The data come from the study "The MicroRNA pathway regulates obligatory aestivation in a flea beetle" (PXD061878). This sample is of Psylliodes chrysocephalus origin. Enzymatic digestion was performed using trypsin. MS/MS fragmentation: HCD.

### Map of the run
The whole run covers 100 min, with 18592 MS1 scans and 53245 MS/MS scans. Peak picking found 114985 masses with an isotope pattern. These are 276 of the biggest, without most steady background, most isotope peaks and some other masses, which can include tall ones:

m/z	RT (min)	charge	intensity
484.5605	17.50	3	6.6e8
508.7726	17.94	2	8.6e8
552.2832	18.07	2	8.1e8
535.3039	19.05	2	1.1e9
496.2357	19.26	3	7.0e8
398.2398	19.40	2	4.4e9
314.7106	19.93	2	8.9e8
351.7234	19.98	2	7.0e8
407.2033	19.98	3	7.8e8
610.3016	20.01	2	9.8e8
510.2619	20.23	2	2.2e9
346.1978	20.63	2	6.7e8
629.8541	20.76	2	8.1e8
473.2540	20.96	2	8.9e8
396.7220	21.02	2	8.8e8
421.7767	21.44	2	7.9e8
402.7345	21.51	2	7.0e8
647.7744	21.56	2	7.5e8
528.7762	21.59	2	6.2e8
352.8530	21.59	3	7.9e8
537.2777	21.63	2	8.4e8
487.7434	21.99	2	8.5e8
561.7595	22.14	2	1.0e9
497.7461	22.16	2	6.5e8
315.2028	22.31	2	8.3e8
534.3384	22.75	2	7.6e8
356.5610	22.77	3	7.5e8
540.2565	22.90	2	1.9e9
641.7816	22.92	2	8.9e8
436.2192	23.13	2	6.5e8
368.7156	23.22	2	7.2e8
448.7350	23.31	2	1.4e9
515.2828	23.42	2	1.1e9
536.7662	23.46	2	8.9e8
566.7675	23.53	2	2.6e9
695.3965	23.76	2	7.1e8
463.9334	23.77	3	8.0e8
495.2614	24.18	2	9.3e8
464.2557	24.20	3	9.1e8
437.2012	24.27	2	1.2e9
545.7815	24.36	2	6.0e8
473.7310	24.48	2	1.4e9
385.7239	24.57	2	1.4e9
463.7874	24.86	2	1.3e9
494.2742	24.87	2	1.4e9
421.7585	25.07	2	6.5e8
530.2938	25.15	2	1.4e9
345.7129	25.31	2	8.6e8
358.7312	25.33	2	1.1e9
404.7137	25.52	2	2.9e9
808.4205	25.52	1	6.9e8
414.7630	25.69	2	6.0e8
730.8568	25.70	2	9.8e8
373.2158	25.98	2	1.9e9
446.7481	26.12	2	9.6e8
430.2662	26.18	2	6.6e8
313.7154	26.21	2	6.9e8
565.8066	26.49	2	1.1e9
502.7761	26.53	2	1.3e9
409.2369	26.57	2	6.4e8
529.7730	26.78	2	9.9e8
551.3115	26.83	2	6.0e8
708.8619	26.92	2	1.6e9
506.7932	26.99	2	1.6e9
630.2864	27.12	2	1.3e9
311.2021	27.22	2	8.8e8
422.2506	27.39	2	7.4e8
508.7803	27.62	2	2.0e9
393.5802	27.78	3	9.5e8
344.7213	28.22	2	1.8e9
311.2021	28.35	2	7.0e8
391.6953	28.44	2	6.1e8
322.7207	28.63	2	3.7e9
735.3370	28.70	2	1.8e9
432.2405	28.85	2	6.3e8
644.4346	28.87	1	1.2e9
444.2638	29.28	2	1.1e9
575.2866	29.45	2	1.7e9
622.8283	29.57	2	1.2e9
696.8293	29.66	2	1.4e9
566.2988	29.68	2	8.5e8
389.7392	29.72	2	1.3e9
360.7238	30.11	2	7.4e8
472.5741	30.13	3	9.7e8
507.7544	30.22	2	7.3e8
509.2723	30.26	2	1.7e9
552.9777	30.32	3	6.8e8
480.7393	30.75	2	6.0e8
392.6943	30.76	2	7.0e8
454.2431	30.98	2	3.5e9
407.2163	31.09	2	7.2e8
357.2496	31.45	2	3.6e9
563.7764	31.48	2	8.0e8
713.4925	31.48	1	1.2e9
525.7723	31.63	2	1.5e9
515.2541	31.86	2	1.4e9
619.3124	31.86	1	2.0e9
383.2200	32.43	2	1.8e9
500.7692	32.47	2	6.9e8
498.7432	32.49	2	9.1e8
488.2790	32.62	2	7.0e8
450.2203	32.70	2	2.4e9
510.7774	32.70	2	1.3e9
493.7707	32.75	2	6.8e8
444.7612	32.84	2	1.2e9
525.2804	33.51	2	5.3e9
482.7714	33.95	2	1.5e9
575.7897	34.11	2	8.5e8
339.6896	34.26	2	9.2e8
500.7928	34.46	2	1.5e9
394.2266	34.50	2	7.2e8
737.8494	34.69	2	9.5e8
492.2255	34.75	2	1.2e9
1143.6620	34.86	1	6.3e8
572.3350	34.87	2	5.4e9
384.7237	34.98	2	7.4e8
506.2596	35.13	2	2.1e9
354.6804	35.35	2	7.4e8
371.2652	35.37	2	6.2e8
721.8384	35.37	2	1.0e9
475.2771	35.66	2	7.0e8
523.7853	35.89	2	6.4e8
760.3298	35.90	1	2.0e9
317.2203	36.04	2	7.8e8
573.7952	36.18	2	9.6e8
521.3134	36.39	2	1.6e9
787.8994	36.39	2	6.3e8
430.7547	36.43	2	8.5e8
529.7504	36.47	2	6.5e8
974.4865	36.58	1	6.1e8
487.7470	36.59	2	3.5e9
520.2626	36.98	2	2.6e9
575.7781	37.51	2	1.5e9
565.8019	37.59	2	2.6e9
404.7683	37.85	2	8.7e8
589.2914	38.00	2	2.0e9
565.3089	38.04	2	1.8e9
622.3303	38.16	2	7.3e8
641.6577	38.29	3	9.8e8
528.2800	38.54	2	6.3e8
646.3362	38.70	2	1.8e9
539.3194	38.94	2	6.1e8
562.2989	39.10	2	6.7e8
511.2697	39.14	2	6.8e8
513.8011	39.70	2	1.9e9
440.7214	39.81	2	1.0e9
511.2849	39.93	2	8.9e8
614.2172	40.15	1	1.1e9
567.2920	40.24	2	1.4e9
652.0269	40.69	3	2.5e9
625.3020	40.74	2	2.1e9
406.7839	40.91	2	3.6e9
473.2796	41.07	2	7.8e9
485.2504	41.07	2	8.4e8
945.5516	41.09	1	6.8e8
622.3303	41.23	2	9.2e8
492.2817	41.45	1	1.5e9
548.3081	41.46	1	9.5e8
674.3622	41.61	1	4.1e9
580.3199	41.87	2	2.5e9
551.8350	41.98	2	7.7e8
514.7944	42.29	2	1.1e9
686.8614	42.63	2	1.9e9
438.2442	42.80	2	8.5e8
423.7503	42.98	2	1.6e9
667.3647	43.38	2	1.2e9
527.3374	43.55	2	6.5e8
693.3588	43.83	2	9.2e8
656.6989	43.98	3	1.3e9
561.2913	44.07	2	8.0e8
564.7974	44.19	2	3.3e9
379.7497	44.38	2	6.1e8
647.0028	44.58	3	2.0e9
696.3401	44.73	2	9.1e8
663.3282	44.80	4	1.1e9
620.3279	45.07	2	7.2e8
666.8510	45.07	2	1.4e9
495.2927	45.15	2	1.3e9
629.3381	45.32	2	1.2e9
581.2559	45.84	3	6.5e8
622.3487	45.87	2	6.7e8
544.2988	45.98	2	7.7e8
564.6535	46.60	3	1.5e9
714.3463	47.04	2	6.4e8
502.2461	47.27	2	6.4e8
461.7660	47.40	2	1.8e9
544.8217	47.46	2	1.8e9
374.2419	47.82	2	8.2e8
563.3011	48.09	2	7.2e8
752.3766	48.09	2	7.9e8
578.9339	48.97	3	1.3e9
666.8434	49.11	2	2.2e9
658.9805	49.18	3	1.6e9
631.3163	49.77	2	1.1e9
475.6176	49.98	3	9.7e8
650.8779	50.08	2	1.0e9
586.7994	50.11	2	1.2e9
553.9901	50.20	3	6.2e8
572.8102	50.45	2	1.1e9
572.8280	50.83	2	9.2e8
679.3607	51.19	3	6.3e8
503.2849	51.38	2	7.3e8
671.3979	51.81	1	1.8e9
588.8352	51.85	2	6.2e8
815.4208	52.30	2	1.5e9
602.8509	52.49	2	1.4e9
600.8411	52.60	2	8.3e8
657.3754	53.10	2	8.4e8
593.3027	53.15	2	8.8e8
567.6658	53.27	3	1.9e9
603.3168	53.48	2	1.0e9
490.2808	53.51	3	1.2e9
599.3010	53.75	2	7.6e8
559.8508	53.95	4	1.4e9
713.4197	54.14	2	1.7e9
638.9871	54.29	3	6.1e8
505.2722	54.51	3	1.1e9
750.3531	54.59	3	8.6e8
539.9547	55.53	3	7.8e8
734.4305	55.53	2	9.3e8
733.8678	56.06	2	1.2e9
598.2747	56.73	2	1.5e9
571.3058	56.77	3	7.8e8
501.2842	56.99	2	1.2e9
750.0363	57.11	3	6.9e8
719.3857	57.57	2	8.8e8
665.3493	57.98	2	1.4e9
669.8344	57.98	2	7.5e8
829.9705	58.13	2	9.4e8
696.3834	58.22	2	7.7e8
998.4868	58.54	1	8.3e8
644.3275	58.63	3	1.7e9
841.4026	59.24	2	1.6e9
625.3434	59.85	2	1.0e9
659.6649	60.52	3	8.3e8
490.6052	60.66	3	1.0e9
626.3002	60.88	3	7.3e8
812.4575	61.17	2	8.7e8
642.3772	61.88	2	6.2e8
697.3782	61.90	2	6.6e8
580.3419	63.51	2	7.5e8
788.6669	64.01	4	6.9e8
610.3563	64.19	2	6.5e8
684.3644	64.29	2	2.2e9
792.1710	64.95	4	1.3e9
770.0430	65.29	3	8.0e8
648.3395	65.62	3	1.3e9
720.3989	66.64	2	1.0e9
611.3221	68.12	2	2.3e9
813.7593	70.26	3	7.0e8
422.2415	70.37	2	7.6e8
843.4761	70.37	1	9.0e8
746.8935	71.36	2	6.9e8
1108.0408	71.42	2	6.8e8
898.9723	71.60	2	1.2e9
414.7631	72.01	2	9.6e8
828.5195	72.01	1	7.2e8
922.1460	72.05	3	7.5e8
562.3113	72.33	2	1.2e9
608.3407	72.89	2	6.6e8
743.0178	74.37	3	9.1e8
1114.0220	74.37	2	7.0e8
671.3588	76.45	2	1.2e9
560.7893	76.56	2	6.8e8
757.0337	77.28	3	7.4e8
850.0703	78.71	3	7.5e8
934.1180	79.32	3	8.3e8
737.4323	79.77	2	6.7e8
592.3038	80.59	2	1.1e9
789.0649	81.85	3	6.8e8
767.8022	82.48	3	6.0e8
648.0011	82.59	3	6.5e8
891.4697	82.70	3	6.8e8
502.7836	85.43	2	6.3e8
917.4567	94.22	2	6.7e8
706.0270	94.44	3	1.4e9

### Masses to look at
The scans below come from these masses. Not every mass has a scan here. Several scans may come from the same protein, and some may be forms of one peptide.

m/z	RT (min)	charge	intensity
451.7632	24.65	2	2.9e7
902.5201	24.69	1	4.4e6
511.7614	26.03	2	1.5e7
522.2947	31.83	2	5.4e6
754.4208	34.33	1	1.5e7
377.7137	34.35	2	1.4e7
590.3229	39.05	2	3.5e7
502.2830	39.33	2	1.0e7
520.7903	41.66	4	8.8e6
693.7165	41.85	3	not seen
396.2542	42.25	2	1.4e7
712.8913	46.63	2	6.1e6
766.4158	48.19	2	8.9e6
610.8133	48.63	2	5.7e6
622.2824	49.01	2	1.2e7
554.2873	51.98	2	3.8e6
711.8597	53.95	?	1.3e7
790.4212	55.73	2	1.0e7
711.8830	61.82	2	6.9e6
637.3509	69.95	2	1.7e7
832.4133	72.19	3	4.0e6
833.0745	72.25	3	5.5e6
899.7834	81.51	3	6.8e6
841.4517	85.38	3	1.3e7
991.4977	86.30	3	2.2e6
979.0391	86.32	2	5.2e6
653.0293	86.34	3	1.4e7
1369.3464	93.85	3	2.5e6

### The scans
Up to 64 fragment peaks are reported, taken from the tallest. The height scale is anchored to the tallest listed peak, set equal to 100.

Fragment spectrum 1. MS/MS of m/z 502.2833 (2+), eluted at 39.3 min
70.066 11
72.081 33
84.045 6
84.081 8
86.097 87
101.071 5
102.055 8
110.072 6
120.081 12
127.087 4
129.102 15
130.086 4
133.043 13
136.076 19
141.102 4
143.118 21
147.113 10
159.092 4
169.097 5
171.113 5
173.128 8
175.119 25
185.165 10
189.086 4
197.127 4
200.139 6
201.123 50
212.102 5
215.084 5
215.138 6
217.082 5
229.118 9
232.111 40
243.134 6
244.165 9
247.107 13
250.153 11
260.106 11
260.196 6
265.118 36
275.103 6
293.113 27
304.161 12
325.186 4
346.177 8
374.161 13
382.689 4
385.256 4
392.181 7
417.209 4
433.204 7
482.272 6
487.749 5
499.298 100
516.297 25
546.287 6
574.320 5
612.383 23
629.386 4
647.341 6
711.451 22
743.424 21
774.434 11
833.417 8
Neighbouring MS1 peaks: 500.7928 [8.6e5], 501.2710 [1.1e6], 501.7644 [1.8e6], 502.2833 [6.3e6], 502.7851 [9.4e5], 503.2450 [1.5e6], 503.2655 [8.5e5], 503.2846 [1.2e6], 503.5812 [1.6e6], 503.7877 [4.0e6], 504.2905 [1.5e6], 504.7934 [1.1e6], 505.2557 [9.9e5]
ID: EYVIPNLR
Probability: 98%
Assignments: 175.119 is y1, 499.298 is y4, 250.153 is y4^2, 612.383 is y5, 711.451 is y6, 293.113 is b2, 392.181 is b3, 482.272 is y4-17, 275.103 is b2-18, 102.055 is a1, 265.118 is a2, 212.102 is internal PN, 325.186 is internal IPN, 70.066 is P immonium, 72.081 is V immonium, 84.045 is E-18 immonium, 86.097 is L/I immonium, 136.076 is Y immonium

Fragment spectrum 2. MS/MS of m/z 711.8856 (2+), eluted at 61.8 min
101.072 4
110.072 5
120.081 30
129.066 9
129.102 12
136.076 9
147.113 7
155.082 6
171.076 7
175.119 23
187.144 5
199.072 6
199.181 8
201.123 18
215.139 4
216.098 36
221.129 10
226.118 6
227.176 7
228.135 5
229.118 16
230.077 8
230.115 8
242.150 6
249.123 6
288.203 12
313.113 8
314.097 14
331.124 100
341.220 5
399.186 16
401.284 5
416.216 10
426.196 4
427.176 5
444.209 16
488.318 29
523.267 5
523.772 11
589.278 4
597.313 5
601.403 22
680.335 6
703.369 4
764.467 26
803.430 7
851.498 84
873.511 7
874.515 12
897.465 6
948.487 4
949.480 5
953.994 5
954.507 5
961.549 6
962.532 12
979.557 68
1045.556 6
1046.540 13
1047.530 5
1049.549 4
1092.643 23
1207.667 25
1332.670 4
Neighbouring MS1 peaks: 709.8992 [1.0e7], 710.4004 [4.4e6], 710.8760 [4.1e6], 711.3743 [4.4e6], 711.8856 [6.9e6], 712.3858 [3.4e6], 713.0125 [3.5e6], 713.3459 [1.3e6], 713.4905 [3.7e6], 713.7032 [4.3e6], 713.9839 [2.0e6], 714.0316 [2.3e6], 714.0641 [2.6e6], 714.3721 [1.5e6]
ID: TNDLQSYISIIR
Probability: 99%
Assignments: 175.119 is y1, 288.203 is y2, 401.284 is y3, 488.318 is y4, 601.403 is y5, 764.467 is y6, 851.498 is y7, 979.557 is y8, 1092.643 is y9, 1207.667 is y10, 216.098 is b2, 331.124 is b3, 444.209 is b4, 961.549 is y8-18, 962.532 is y8-17, 199.072 is b2-17, 313.113 is b3-18, 314.097 is b3-17, 426.196 is b4-18, 416.216 is a4, 703.369 is precursor-17^2, 199.181 is internal II-28, 201.123 is internal IS, 227.176 is internal II, 229.118 is internal DL, 230.077 is internal ND, 242.150 is internal LQ, 101.072 is Q immonium, 136.076 is Y immonium

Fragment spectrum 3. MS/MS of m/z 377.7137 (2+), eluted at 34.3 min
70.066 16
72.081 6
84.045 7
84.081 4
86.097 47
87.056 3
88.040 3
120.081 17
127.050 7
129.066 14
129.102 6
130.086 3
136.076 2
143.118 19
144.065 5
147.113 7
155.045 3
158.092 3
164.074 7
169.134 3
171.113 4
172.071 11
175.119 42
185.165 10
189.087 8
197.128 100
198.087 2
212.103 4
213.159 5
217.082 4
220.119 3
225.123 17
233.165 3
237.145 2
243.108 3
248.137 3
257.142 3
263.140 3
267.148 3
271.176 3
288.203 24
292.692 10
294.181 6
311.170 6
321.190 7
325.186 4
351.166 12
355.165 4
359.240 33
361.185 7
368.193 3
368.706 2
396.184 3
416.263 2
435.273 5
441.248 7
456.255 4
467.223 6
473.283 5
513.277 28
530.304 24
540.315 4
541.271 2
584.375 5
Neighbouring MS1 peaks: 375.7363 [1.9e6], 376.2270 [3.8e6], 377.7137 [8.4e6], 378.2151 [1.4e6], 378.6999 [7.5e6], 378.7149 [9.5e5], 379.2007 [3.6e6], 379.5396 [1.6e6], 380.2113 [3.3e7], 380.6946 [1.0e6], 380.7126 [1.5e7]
ID: [-17.0265]-QIGNALR
Probability: 99%
Assignments: 175.119 is y1, 288.203 is y2, 359.240 is y3, 473.283 is y4, 237.145 is y4^2, 530.304 is y5, 225.123 is b2, 396.184 is b4, 467.223 is b5, 158.092 is y1-17, 271.176 is y2-17, 456.255 is y4-17, 513.277 is y5-17, 257.142 is y5-17^2, 84.045 is a1, 197.128 is a2, 368.193 is a4, 368.706 is precursor-18^2, 143.118 is internal IG-28, 171.113 is internal IG, 172.071 is internal GN, 243.108 is internal GNA, 86.097 is L/I immonium, 87.056 is N immonium

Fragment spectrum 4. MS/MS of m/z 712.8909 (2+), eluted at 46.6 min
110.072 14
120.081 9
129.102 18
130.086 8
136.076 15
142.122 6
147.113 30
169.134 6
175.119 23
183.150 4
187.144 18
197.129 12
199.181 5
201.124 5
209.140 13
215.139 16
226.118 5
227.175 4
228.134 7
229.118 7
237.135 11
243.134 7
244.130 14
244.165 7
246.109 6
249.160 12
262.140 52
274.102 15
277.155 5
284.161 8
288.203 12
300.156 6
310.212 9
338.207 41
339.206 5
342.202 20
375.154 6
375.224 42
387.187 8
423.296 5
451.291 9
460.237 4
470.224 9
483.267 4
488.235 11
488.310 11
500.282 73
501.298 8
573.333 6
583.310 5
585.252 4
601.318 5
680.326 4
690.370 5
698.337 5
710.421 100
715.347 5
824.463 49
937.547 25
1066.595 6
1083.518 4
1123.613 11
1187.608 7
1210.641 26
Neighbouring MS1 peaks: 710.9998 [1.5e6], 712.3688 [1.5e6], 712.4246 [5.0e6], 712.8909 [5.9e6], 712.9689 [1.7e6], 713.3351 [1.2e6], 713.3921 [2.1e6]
ID: LTSGELNPIPLDR
Probability: 99%
Assignments: 175.119 is y1, 500.282 is y4, 710.421 is y6, 824.463 is y7, 937.547 is y8, 1066.595 is y9, 1123.613 is y10, 1210.641 is y11, 215.139 is b2, 488.235 is b5, 601.318 is b6, 197.129 is b2-18, 284.161 is b3-18, 470.224 is b5-18, 583.310 is b6-18, 698.337 is b7-17, 187.144 is a2, 460.237 is a5, 201.124 is internal LD-28, 228.134 is internal LN, 229.118 is internal LD, 243.134 is internal EL, 246.109 is internal TSG, 274.102 is internal SGE, 300.156 is internal GEL, 375.154 is internal TSGE, 387.187 is internal SGEL

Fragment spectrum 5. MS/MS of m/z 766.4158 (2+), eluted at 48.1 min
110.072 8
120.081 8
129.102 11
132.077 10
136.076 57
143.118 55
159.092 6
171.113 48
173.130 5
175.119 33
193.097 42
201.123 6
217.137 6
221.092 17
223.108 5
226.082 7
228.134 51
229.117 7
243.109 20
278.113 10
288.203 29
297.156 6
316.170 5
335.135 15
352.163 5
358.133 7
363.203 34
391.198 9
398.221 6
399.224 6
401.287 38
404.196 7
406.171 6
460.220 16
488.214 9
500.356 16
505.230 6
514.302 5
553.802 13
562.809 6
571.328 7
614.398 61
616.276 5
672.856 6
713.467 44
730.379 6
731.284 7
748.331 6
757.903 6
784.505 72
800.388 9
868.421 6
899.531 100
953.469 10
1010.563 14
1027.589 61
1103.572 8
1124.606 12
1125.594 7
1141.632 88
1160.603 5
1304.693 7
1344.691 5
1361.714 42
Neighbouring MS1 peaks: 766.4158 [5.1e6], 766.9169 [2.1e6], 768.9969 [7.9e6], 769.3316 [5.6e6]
ID: AVGYNQDAVNVILR
Probability: 99%
Assignments: 175.119 is y1, 288.203 is y2, 401.287 is y3, 500.356 is y4, 614.398 is y5, 713.467 is y6, 784.505 is y7, 899.531 is y8, 1027.589 is y9, 514.302 is y9^2, 1141.632 is y10, 1304.693 is y11, 1361.714 is y12, 171.113 is b2, 228.134 is b3, 391.198 is b4, 748.331 is b7, 1010.563 is y9-17, 1124.606 is y10-17, 562.809 is y10-17^2, 1344.691 is y12-17, 672.856 is y12-17^2, 488.214 is b5-17, 616.276 is b6-17, 143.118 is a2, 363.203 is a4, 757.903 is precursor-17^2, 193.097 is internal GY-28, 221.092 is internal GY, 243.109 is internal NQ, 278.113 is internal YN, 335.135 is internal GYN, 358.133 is internal NQD, 406.171 is internal YNQ, 136.076 is Y immonium

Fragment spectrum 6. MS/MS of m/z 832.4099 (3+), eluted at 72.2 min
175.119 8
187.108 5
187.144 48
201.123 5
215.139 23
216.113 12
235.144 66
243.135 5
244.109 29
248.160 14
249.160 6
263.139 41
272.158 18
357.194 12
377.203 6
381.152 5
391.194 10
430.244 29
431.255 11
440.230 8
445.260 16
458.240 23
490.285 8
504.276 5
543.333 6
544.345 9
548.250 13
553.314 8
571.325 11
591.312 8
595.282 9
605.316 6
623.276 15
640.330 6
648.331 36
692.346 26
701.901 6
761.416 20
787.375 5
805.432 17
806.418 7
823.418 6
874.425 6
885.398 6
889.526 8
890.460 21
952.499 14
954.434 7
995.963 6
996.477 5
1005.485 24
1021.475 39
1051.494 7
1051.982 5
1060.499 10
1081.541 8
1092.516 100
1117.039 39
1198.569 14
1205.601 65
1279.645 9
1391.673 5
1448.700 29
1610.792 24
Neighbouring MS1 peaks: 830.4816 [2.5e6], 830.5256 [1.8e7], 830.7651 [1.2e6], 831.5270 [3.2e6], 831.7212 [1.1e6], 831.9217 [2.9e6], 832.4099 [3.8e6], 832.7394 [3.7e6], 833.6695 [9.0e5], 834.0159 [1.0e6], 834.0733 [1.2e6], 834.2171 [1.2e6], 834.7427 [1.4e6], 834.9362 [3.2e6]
ID: VYLENEHPFSPTEFLSDLETK
Probability: 90%
Assignments: 248.160 is y2, 377.203 is y3, 490.285 is y4, 605.316 is y5, 692.346 is y6, 805.432 is y7, 952.499 is y8, 1081.541 is y9, 1279.645 is y11, 640.330 is y11^2, 1610.792 is y14, 874.425 is y15^2, 995.963 is y17^2, 1060.499 is y18^2, 1117.039 is y19^2, 1198.569 is y20^2, 263.139 is b2, 885.398 is b7, 1051.982 is y18-17^2, 1051.494 is b18-17^2, 235.144 is a2, 381.152 is internal NEH

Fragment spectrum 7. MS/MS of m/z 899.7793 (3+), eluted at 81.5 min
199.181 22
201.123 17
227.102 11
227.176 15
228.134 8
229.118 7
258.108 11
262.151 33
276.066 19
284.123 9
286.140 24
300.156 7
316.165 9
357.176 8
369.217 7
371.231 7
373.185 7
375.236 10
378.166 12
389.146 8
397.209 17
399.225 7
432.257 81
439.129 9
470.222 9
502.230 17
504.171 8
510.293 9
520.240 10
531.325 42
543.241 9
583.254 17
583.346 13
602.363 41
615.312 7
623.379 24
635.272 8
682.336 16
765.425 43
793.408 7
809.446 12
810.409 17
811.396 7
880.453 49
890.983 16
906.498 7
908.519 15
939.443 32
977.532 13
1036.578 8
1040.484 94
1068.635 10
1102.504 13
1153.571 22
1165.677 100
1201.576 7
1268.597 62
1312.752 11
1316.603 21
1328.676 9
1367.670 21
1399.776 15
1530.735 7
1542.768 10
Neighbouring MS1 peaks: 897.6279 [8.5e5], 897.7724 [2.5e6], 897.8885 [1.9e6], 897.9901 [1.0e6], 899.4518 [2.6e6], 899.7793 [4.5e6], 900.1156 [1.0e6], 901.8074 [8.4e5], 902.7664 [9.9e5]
ID: ILPEGIGEVQEYVDIC[+57.0215]DYAVGLSR picked at isotope +2
Probability: 99%
Assignments: 262.151 is y2, 375.236 is y3, 432.257 is y4, 531.325 is y5, 602.363 is y6, 765.425 is y7, 880.453 is y8, 1040.484 is y9, 1153.571 is y10, 1268.597 is y11, 1367.670 is y12, 1530.735 is y13, 227.176 is b2, 510.293 is b5, 623.379 is b6, 809.446 is b8, 908.519 is b9, 1036.578 is b10, 1328.676 is b12, 1542.768 is b14, 199.181 is a2, 201.123 is internal LS, 227.102 is internal PE, 228.134 is internal VQ, 229.118 is internal EV, 258.108 is internal QE, 276.066 is internal C[+57.0215]D, 284.123 is internal PEG, 286.140 is internal GEV, 300.156 is internal EGI, 357.176 is internal EVQ, 378.166 is internal YVD, 397.209 is internal LPEG, 399.225 is internal IGEV, 439.129 is internal C[+57.0215]DY, 520.240 is internal VQEY

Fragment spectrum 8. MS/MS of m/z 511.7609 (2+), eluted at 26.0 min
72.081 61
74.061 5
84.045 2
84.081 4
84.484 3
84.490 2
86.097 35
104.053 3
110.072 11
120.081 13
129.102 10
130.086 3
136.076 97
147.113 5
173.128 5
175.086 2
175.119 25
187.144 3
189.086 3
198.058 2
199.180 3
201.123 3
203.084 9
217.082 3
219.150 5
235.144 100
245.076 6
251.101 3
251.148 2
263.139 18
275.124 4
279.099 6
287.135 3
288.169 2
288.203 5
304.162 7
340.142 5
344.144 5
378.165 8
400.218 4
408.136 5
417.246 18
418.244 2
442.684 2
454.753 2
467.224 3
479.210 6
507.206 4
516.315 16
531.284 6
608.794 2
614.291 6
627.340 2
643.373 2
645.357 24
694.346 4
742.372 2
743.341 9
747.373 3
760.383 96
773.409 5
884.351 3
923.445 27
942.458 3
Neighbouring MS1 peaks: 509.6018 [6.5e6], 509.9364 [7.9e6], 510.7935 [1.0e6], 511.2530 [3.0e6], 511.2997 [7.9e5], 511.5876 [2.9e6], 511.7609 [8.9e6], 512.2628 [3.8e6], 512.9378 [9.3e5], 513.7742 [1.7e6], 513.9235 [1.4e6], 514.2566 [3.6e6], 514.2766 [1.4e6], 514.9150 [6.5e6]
ID: VYDEVLER
Probability: 99%
Assignments: 175.119 is y1, 304.162 is y2, 417.246 is y3, 516.315 is y4, 645.357 is y5, 760.383 is y6, 923.445 is y7, 263.139 is b2, 378.165 is b3, 507.206 is b4, 287.135 is y2-17, 400.218 is y3-17, 627.340 is y5-18, 742.372 is y6-18, 235.144 is a2, 479.210 is a4, 217.082 is internal DE-28, 245.076 is internal DE, 251.101 is internal YD-28, 279.099 is internal YD, 344.144 is internal DEV, 72.081 is V immonium, 84.045 is E-18 immonium, 86.097 is L/I immonium, 136.076 is Y immonium

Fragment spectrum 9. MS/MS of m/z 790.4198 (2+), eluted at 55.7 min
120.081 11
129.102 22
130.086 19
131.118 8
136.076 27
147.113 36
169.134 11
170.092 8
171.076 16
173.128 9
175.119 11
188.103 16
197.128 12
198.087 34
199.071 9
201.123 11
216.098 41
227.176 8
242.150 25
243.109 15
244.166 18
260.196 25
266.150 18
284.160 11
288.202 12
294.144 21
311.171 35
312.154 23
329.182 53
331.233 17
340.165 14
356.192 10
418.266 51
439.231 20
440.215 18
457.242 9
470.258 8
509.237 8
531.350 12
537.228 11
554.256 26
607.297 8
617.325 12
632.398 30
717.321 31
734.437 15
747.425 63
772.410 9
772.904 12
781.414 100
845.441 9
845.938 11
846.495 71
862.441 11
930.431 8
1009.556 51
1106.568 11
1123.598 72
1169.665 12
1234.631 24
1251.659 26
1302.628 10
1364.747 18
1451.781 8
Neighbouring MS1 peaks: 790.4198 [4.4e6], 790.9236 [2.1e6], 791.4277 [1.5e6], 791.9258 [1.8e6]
ID: QSLQNYVDTISAIK
Probability: 99%
Assignments: 147.113 is y1, 260.196 is y2, 331.233 is y3, 418.266 is y4, 531.350 is y5, 632.398 is y6, 747.425 is y7, 846.495 is y8, 1009.556 is y9, 1123.598 is y10, 1251.659 is y11, 1364.747 is y12, 1451.781 is y13, 216.098 is b2, 329.182 is b3, 457.242 is b4, 129.102 is y1-18, 130.086 is y1-17, 1106.568 is y10-17, 1234.631 is y11-17, 617.325 is y11-18^2, 198.087 is b2-18, 199.071 is b2-17, 311.171 is b3-18, 312.154 is b3-17, 439.231 is b4-18, 440.215 is b4-17, 554.256 is b5-17, 717.321 is b6-17, 930.431 is b8-18, 1302.628 is b12-18, 188.103 is a2, 781.414 is precursor-18^2, 173.128 is internal SL-28, 201.123 is internal SL, 242.150 is internal LQ, 243.109 is internal QN, 356.192 is internal LQN, 136.076 is Y immonium

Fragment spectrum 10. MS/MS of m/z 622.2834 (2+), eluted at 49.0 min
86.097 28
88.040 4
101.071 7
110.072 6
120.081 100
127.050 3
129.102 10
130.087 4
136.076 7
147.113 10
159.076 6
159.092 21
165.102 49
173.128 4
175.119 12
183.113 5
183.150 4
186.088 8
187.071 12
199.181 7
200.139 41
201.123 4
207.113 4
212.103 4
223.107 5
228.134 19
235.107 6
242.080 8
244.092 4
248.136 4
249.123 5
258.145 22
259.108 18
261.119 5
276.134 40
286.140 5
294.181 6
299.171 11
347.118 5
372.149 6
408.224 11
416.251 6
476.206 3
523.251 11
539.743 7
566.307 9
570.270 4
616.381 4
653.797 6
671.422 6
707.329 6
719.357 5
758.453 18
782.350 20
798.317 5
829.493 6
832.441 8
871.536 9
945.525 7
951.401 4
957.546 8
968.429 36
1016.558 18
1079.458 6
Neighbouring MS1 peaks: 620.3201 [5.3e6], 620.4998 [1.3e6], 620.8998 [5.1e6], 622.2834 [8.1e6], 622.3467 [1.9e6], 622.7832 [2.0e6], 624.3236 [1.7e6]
ID: FQWC[+57.0215]VDNFK
Probability: 99%
Assignments: 147.113 is y1, 294.181 is y2, 408.224 is y3, 523.251 is y4, 782.350 is y6, 968.429 is y7, 276.134 is b2, 129.102 is y1-18, 130.087 is y1-17, 951.401 is y7-17, 476.206 is y7-17^2, 539.743 is y8-18^2, 259.108 is b2-17, 248.136 is a2, 347.118 is internal WC[+57.0215], 88.040 is D immonium, 101.071 is Q immonium, 120.081 is F immonium, 159.092 is W immonium

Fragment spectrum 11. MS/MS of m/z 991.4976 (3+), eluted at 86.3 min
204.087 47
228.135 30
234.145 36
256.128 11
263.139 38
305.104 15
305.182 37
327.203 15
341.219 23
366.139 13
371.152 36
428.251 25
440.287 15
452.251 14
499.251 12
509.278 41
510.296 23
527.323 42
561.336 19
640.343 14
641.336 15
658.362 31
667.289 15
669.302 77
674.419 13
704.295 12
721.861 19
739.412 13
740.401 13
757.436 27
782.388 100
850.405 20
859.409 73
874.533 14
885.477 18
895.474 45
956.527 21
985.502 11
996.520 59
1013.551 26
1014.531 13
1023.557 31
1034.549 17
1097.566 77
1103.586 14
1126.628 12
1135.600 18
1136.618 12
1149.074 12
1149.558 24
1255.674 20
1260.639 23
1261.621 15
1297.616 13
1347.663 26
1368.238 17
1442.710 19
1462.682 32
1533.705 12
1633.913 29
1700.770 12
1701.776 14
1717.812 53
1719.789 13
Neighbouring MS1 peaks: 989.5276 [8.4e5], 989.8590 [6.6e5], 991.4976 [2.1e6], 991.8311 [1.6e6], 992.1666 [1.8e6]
ID: SIINVMVQAGLEPSADSYTTLLC[+57.0215]GFASK
Probability: 99%
Assignments: 234.145 is y2, 305.182 is y3, 452.251 is y4, 509.278 is y5, 669.302 is y6, 782.388 is y7, 895.474 is y8, 996.520 is y9, 1097.566 is y10, 1260.639 is y11, 1347.663 is y12, 1462.682 is y13, 1717.812 is y16, 859.409 is y16^2, 428.251 is b4, 527.323 is b5, 658.362 is b6, 757.436 is b7, 885.477 is b8, 956.527 is b9, 1013.551 is b10, 1126.628 is b11, 1255.674 is b12, 1700.770 is y16-17, 850.405 is y16-18^2, 1149.074 is y22-18^2, 1149.558 is y22-17^2, 510.296 is b5-17, 640.343 is b6-18, 641.336 is b6-17, 739.412 is b7-18, 740.401 is b7-17, 985.502 is precursor-18^3, 228.135 is internal IN, 256.128 is internal PSA, 327.203 is internal INV, 341.219 is internal IIN, 440.287 is internal IINV, 1701.776 is y16-17 13C

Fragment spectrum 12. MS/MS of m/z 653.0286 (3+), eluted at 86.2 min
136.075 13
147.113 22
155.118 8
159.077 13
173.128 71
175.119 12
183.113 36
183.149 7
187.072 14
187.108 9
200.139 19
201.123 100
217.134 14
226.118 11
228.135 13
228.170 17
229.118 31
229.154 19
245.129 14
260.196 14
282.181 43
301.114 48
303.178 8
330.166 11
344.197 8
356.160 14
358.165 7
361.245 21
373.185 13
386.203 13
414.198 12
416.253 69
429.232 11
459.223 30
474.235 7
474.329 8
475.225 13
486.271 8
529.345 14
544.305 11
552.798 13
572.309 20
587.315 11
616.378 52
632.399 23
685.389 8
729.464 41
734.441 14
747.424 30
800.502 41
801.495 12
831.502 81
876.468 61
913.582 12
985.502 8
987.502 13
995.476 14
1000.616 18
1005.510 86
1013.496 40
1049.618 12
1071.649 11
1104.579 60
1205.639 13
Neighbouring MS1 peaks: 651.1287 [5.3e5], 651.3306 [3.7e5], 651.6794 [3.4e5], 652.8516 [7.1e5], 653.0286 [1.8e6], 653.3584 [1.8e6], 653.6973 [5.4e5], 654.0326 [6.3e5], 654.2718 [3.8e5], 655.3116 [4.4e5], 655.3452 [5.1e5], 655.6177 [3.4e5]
ID: DANISVGSAAASLAISLLQR
Probability: 99%
Assignments: 175.119 is y1, 303.178 is y2, 529.345 is y4, 616.378 is y5, 729.464 is y6, 800.502 is y7, 913.582 is y8, 1000.616 is y9, 1071.649 is y10, 187.072 is b2, 301.114 is b3, 414.198 is b4, 159.077 is a2, 386.203 is a4
Probably co-isolated: VTVEEDGTITIK/2 at m/z 652.85, with 147.113 is y1, 201.123 is b2, 260.196 is y2, 361.245 is y3, 429.232 is b4, 474.329 is y4, 632.399 is y6, 747.424 is y7, 876.468 is y8, 1005.510 is y9, 1104.579 is y10

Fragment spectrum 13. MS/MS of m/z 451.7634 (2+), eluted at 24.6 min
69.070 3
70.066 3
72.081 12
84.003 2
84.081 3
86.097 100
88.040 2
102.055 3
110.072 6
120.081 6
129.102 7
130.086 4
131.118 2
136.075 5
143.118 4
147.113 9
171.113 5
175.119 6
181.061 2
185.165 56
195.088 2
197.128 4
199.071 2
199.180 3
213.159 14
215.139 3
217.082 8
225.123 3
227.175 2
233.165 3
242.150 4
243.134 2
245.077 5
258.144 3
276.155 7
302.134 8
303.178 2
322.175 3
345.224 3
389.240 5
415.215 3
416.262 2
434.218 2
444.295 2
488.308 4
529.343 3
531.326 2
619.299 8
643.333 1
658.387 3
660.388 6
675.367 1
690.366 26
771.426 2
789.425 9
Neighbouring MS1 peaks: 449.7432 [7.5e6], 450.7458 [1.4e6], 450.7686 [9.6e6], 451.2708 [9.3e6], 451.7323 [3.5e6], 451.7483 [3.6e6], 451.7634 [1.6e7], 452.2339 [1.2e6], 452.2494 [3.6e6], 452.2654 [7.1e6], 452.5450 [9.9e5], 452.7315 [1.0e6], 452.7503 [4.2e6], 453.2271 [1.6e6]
ID: IVSDVLEK
Probability: 99%
Assignments: 147.113 is y1, 276.155 is y2, 389.240 is y3, 488.308 is y4, 690.366 is y6, 213.159 is b2, 415.215 is b4, 129.102 is y1-18, 130.086 is y1-17, 258.144 is y2-18, 771.426 is y7-18, 185.165 is a2, 215.139 is internal LE-28, 225.123 is internal LE-18, 243.134 is internal LE, 302.134 is internal VSD, 72.081 is V immonium, 84.081 is K-17 immonium, 86.097 is L/I immonium, 88.040 is D immonium, 102.055 is E immonium

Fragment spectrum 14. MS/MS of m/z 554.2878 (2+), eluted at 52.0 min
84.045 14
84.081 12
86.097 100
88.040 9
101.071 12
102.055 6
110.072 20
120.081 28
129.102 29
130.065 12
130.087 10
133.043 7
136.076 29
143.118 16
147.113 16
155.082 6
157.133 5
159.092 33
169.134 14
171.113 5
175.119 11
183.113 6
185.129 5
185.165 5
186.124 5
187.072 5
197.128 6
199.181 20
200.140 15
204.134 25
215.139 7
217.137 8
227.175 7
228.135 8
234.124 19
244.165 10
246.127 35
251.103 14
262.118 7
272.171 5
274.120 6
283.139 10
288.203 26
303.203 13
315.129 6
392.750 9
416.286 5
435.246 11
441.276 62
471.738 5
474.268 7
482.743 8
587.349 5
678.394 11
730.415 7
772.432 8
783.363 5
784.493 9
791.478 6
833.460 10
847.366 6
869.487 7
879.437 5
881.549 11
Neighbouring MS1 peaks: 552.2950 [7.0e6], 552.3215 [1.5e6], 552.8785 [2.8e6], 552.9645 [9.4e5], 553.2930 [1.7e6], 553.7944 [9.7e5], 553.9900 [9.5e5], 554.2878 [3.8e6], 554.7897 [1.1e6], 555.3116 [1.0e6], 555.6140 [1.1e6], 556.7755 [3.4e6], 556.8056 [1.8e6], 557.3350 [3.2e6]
ID: unassigned

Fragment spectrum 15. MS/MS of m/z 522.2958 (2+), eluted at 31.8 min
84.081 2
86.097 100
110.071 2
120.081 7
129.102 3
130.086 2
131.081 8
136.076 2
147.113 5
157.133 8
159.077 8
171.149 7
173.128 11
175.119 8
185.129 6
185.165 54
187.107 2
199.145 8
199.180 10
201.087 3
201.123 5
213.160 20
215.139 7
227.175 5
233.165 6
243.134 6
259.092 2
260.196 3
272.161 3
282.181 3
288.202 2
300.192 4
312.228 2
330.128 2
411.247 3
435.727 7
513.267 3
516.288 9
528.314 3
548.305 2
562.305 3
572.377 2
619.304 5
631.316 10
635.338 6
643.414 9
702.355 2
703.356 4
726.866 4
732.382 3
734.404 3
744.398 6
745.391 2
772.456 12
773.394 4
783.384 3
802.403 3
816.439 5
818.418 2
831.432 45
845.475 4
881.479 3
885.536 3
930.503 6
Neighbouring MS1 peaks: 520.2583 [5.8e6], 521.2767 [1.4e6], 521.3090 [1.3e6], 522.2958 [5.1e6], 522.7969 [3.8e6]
ID: IVSLDNLNR
Probability: 99%
Assignments: 175.119 is y1, 516.288 is y4, 631.316 is y5, 744.398 is y6, 831.432 is y7, 930.503 is y8, 213.160 is b2, 300.192 is b3, 282.181 is b3-18, 185.165 is a2, 173.128 is internal SL-28, 187.107 is internal VS, 201.123 is internal SL, 86.097 is L/I immonium

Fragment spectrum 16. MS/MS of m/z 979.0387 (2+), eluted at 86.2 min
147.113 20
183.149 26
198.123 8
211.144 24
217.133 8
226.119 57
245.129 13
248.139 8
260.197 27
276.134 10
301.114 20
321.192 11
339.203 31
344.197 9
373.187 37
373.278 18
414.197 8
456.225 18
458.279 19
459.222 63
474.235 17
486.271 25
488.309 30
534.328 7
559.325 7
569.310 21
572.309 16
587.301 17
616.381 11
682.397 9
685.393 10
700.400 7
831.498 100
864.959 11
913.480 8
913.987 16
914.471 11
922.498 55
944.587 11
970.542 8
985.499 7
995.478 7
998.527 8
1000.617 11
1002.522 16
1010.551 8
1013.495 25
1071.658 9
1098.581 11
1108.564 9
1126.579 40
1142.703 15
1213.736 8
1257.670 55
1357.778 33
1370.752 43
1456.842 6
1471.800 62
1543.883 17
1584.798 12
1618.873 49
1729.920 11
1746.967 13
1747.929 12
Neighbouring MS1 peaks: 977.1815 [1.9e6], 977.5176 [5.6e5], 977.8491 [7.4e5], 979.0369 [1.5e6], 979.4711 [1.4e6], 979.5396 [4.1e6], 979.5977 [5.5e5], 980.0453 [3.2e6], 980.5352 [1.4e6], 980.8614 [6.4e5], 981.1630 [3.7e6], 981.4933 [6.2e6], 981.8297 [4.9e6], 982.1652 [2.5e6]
The same neutral mass as scan 12, in a different charge state and at about the same time. Shared peaks include scan 12's b3, b4, y5, y9 and y10.
ID: DANISVGSAAASLAISLLQR
Probability: 90%
Assignments: 616.381 is y5, 1000.617 is y9, 1071.658 is y10, 1142.703 is y11, 1213.736 is y12, 1357.778 is y14, 1456.842 is y15, 1543.883 is y16, 301.114 is b3, 414.197 is b4, 970.542 is precursor-17^2

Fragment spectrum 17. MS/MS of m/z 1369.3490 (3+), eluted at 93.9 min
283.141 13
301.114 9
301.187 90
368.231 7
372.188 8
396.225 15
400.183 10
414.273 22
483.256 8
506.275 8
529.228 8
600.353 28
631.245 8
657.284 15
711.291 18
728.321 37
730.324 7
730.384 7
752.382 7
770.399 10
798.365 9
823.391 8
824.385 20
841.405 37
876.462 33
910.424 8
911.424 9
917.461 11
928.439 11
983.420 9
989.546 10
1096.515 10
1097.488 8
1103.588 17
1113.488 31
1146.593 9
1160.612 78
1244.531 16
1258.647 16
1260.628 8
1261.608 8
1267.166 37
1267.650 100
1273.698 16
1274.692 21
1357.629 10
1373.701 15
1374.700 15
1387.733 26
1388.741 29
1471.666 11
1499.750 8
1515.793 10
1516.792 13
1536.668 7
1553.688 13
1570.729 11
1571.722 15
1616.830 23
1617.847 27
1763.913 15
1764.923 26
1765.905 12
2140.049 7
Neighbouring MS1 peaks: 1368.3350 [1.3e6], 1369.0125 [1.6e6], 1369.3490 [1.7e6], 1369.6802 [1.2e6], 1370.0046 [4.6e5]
ID: ADNVEQAISWNNEVPQGLSSSLFTQNIGNIFEWIGPK picked at isotope +3
Probability: 95%
Assignments: 301.187 is y3, 414.273 is y4, 600.353 is y5, 876.462 is y7, 989.546 is y8, 1103.588 is y9, 1160.612 is y10, 1273.698 is y11, 1387.733 is y12, 1515.793 is y13, 1616.830 is y14, 1763.913 is y15, 1267.166 is y23^2, 301.114 is b3, 400.183 is b4, 529.228 is b5, 657.284 is b6, 728.321 is b7, 841.405 is b8, 928.439 is b9, 1570.729 is b14, 1258.647 is y23-17^2, 711.291 is b7-17, 823.391 is b8-18, 824.385 is b8-17, 910.424 is b9-18, 1096.515 is b10-18, 1097.488 is b10-17, 1553.688 is b14-17, 372.188 is a4, 283.141 is internal PQG, 396.225 is internal PQGL, 483.256 is internal PQGLS, 911.424 is b9-18 13C, 1274.692 is y11 13C, 1388.741 is y12 13C, 1516.792 is y13 13C, 1571.722 is b14 13C, 1617.847 is y14 13C, 1764.923 is y15 13C

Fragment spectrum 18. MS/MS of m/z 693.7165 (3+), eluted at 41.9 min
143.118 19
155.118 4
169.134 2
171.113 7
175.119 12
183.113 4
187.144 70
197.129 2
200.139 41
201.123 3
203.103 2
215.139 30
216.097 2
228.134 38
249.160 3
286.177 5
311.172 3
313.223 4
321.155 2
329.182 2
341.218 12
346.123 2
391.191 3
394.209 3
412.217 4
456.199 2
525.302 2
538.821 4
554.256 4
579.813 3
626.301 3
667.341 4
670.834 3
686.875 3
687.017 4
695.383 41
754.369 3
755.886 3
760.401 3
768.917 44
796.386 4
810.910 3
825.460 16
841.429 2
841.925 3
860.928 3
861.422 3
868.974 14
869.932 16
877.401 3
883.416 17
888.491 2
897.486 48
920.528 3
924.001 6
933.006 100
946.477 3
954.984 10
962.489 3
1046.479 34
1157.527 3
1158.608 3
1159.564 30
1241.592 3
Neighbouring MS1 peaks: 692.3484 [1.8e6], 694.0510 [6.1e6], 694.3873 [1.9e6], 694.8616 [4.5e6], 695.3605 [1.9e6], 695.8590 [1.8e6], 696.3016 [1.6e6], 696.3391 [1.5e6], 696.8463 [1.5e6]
ID: TLAGSIFPSERPGHVLLER
Probability: 99%
Assignments: 175.119 is y1, 920.528 is y8, 538.821 is y9^2, 695.383 is y12^2, 768.917 is y13^2, 825.460 is y14^2, 868.974 is y15^2, 897.486 is y16^2, 933.006 is y17^2, 215.139 is b2, 286.177 is b3, 888.491 is b17^2, 686.875 is y12-17^2, 760.401 is y13-17^2, 924.001 is y17-18^2, 197.129 is b2-18, 412.217 is b5-18, 525.302 is b6-18, 187.144 is a2, 183.113 is internal SI-18, 201.123 is internal SI, 216.097 is internal AGS, 329.182 is internal LAGS

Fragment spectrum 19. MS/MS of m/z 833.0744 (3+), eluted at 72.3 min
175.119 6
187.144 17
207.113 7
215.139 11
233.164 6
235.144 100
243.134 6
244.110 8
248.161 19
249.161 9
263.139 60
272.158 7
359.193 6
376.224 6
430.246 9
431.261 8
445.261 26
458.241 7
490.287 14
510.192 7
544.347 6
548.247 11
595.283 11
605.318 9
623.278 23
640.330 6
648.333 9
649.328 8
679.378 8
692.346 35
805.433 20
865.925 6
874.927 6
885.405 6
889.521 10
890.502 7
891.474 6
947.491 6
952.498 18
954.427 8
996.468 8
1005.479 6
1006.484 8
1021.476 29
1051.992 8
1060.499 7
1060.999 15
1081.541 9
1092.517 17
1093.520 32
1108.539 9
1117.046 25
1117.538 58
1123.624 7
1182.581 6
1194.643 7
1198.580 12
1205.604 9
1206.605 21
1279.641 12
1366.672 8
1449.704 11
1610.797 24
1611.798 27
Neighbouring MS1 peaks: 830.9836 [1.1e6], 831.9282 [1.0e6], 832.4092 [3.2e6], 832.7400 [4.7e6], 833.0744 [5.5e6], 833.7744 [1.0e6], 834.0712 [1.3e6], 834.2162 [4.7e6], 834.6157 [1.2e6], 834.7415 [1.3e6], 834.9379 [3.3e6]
ID: VYLENEHPFSPTEFLSDLETK picked at isotope +2
Probability: 98%
Assignments: 248.161 is y2, 490.287 is y4, 605.318 is y5, 692.346 is y6, 805.433 is y7, 952.498 is y8, 1081.541 is y9, 1182.581 is y10, 1279.641 is y11, 640.330 is y11^2, 1366.672 is y12, 1610.797 is y14, 1060.499 is y18^2, 1117.046 is y19^2, 1198.580 is y20^2, 263.139 is b2, 376.224 is b3, 885.405 is b7, 359.193 is y3-18, 865.925 is y15-17^2, 1051.992 is y18-17^2, 1108.539 is y19-17^2, 235.144 is a2, 215.139 is internal LE-28, 243.134 is internal LE, 510.192 is internal ENEH, 1060.999 is y18^2 13C, 1117.538 is y19^2 13C, 1611.798 is y14 13C

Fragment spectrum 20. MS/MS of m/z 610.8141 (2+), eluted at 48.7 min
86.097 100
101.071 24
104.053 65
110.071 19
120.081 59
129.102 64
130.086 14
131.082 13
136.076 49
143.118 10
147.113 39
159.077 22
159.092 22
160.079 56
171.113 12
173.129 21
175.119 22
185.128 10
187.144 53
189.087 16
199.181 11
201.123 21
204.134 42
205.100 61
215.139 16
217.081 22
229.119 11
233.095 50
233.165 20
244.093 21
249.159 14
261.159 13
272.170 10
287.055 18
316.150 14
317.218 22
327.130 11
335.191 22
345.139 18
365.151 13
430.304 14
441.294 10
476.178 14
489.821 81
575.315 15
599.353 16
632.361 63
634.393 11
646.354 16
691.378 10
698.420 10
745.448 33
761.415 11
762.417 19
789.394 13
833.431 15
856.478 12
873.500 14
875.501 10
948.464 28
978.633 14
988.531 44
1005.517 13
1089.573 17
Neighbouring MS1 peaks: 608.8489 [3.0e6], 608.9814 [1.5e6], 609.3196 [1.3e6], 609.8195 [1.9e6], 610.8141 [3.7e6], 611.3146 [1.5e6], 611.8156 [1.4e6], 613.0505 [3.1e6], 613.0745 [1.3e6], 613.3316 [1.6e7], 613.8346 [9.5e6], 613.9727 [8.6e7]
ID: MTDQISDLLGK
Probability: 99%
Assignments: 147.113 is y1, 204.134 is y2, 317.218 is y3, 430.304 is y4, 632.361 is y6, 745.448 is y7, 873.500 is y8, 988.531 is y9, 1089.573 is y10, 233.095 is b2, 476.178 is b4, 129.102 is y1-18, 130.086 is y1-17, 856.478 is y8-17, 205.100 is a2, 316.150 is internal ISD, 327.130 is internal TDQ-18, 345.139 is internal TDQ, 86.097 is L/I immonium, 101.071 is Q immonium, 104.053 is M immonium

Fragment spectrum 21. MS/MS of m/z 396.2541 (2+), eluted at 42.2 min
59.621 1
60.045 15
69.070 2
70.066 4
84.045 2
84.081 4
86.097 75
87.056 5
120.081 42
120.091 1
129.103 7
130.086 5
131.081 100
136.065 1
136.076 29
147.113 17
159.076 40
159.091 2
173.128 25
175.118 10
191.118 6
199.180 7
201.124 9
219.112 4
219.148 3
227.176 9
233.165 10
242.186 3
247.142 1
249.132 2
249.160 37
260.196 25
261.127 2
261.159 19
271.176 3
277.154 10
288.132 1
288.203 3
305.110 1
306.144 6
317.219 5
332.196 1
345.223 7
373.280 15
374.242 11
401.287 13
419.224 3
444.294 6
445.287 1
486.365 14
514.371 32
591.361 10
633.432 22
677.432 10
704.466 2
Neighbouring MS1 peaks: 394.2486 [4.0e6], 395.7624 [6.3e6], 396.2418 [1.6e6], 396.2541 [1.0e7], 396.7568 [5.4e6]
ID: SAFLILK
Probability: 99%
Assignments: 147.113 is y1, 260.196 is y2, 373.280 is y3, 486.365 is y4, 633.432 is y5, 317.219 is y5^2, 704.466 is y6, 159.076 is b2, 306.144 is b3, 419.224 is b4, 129.103 is y1-18, 130.086 is y1-17, 242.186 is y2-18, 288.132 is b3-18, 60.045 is a1, 131.081 is a2, 191.118 is internal AF-28, 199.180 is internal LI-28, 219.112 is internal AF, 227.176 is internal LI, 233.165 is internal FL-28, 261.159 is internal FL, 332.196 is internal AFL, 374.242 is internal FLI, 84.081 is K-17 immonium, 86.097 is L/I immonium, 120.081 is F immonium

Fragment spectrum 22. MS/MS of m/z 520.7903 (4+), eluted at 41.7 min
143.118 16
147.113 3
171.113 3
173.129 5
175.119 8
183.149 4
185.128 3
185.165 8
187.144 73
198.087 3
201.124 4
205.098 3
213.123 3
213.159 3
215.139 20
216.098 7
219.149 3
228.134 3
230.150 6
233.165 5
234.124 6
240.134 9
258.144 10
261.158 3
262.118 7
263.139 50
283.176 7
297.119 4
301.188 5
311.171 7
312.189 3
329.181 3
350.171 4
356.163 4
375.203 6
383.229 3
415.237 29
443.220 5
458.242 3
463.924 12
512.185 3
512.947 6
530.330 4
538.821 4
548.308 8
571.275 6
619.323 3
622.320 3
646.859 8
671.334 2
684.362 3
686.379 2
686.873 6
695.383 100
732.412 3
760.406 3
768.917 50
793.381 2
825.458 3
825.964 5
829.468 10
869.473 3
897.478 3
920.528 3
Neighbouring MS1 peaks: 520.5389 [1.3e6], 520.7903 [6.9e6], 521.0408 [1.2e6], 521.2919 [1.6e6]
ID: TLAGSIFPSERPGHVLLER picked at isotope +1
Probability: 99%
Assignments: 175.119 is y1, 530.330 is y4, 920.528 is y8, 538.821 is y9^2, 646.859 is y11^2, 695.383 is y12^2, 463.924 is y12^3, 768.917 is y13^2, 512.947 is y13^3, 825.458 is y14^2, 897.478 is y16^2, 215.139 is b2, 686.379 is y12-18^2, 686.873 is y12-17^2, 760.406 is y13-17^2, 187.144 is a2, 173.129 is internal SI-28, 185.128 is internal LA, 185.165 is internal VL-28, 198.087 is internal AGS-18, 201.124 is internal SI, 213.159 is internal VL, 216.098 is internal AGS, 233.165 is internal IF-28, 240.134 is internal GSI-18, 258.144 is internal GSI, 261.158 is internal IF, 329.181 is internal LAGS, 825.964 is y14^2 13C

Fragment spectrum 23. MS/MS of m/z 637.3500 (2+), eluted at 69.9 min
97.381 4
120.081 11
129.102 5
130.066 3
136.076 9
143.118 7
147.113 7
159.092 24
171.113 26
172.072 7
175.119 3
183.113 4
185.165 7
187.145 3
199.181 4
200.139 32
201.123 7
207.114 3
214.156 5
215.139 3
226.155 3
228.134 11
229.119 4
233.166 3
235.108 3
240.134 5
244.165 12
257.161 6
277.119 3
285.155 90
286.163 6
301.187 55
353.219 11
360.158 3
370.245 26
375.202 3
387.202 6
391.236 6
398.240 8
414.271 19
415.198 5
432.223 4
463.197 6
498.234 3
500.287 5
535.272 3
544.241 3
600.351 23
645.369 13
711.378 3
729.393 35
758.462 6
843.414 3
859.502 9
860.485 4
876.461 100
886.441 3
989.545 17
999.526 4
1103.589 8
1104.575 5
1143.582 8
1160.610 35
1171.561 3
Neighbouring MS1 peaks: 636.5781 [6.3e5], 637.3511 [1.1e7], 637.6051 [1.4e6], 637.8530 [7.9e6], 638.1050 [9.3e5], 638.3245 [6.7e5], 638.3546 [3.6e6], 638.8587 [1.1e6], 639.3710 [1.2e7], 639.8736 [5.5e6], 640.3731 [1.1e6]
ID: IGNIFEWIGPK
Probability: 99%
Assignments: 147.113 is y1, 244.165 is y2, 301.187 is y3, 414.271 is y4, 600.351 is y5, 729.393 is y6, 876.461 is y7, 989.545 is y8, 1103.589 is y9, 1160.610 is y10, 171.113 is b2, 285.155 is b3, 398.240 is b4, 129.102 is y1-18, 226.155 is y2-18, 711.378 is y6-18, 1143.582 is y10-17, 143.118 is a2, 257.161 is a3, 370.245 is a4, 172.072 is internal GN, 200.139 is internal NI-28, 228.134 is internal NI, 277.119 is internal FE, 375.202 is internal NIF, 432.223 is internal GNIF, 463.197 is internal FEW, 120.081 is F immonium, 159.092 is W immonium

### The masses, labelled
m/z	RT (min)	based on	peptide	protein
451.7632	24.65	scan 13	IVSDVLEK	aldehyde dehydrogenase (NAD(+)) (A0A9P0CUI6)
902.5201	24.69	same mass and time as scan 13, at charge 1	IVSDVLEK	aldehyde dehydrogenase (NAD(+)) (A0A9P0CUI6)
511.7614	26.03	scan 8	VYDEVLER	aldehyde dehydrogenase (NAD(+)) (A0A9P0CUI6)
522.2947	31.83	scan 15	IVSLDNLNR	PROP1-like PPR domain-containing protein (A0A9P0CKM2)
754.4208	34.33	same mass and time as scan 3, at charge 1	[-17.0265]-QIGNALR	aldehyde dehydrogenase (NAD(+)) (A0A9P0CUI6)
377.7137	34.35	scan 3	[-17.0265]-QIGNALR	aldehyde dehydrogenase (NAD(+)) (A0A9P0CUI6)
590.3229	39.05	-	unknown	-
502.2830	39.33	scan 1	EYVIPNLR	PROP1-like PPR domain-containing protein (A0A9P0CKM2)
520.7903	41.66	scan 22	TLAGSIFPSERPGHVLLER picked at isotope +1	aldehyde dehydrogenase (NAD(+)) (A0A9P0CUI6)
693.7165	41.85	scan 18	TLAGSIFPSERPGHVLLER	aldehyde dehydrogenase (NAD(+)) (A0A9P0CUI6)
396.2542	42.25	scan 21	SAFLILK	PROP1-like PPR domain-containing protein (A0A9P0CKM2)
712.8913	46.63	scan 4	LTSGELNPIPLDR	PROP1-like PPR domain-containing protein (A0A9P0CKM2)
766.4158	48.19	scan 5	AVGYNQDAVNVILR	PROP1-like PPR domain-containing protein (A0A9P0CKM2)
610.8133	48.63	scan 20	MTDQISDLLGK	PROP1-like PPR domain-containing protein (A0A9P0CKM2)
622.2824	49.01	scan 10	FQWC[+57.0215]VDNFK	PROP1-like PPR domain-containing protein (A0A9P0CKM2)
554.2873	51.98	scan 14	unknown	-
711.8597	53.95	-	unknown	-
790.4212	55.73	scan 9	QSLQNYVDTISAIK	aldehyde dehydrogenase (NAD(+)) (A0A9P0CUI6)
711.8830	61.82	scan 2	TNDLQSYISIIR	PROP1-like PPR domain-containing protein (A0A9P0CKM2)
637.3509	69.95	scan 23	IGNIFEWIGPK	aldehyde dehydrogenase (NAD(+)) (A0A9P0CUI6)
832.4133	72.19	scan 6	VYLENEHPFSPTEFLSDLETK	PROP1-like PPR domain-containing protein (A0A9P0CKM2)
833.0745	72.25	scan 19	VYLENEHPFSPTEFLSDLETK picked at isotope +2	PROP1-like PPR domain-containing protein (A0A9P0CKM2)
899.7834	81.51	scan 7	ILPEGIGEVQEYVDIC[+57.0215]DYAVGLSR picked at isotope +2	aldehyde dehydrogenase (NAD(+)) (A0A9P0CUI6)
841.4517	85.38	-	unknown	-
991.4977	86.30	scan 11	SIINVMVQAGLEPSADSYTTLLC[+57.0215]GFASK	PROP1-like PPR domain-containing protein (A0A9P0CKM2)
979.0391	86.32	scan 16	DANISVGSAAASLAISLLQR	PROP1-like PPR domain-containing protein (A0A9P0CKM2)
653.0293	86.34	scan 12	DANISVGSAAASLAISLLQR	PROP1-like PPR domain-containing protein (A0A9P0CKM2)
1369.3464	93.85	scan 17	ADNVEQAISWNNEVPQGLSSSLFTQNIGNIFEWIGPK picked at isotope +3	aldehyde dehydrogenase (NAD(+)) (A0A9P0CUI6)

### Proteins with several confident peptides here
- Scans 1, 2, 4, 5, 6, 10, 11, 12, 15, 16, 19, 20 and 21: 11 peptides of PROP1-like PPR domain-containing protein (PSYICH_LOCUS3063, A0A9P0CKM2). These scans cover residues 149-169, 231-258, 309-322, 331-337, 459-466, 478-497, 530-541, 621-644, 847-855 and 1303-1311 of its 1349 residues.
- Scans 3, 7, 8, 9, 13, 17, 18, 22 and 23: 8 peptides of aldehyde dehydrogenase (NAD(+)) (PSYICH_LOCUS6667, A0A9P0CUI6). These scans cover residues 116-122, 139-181, 233-240, 342-349, 378-391 and 440-476 of its 541 residues.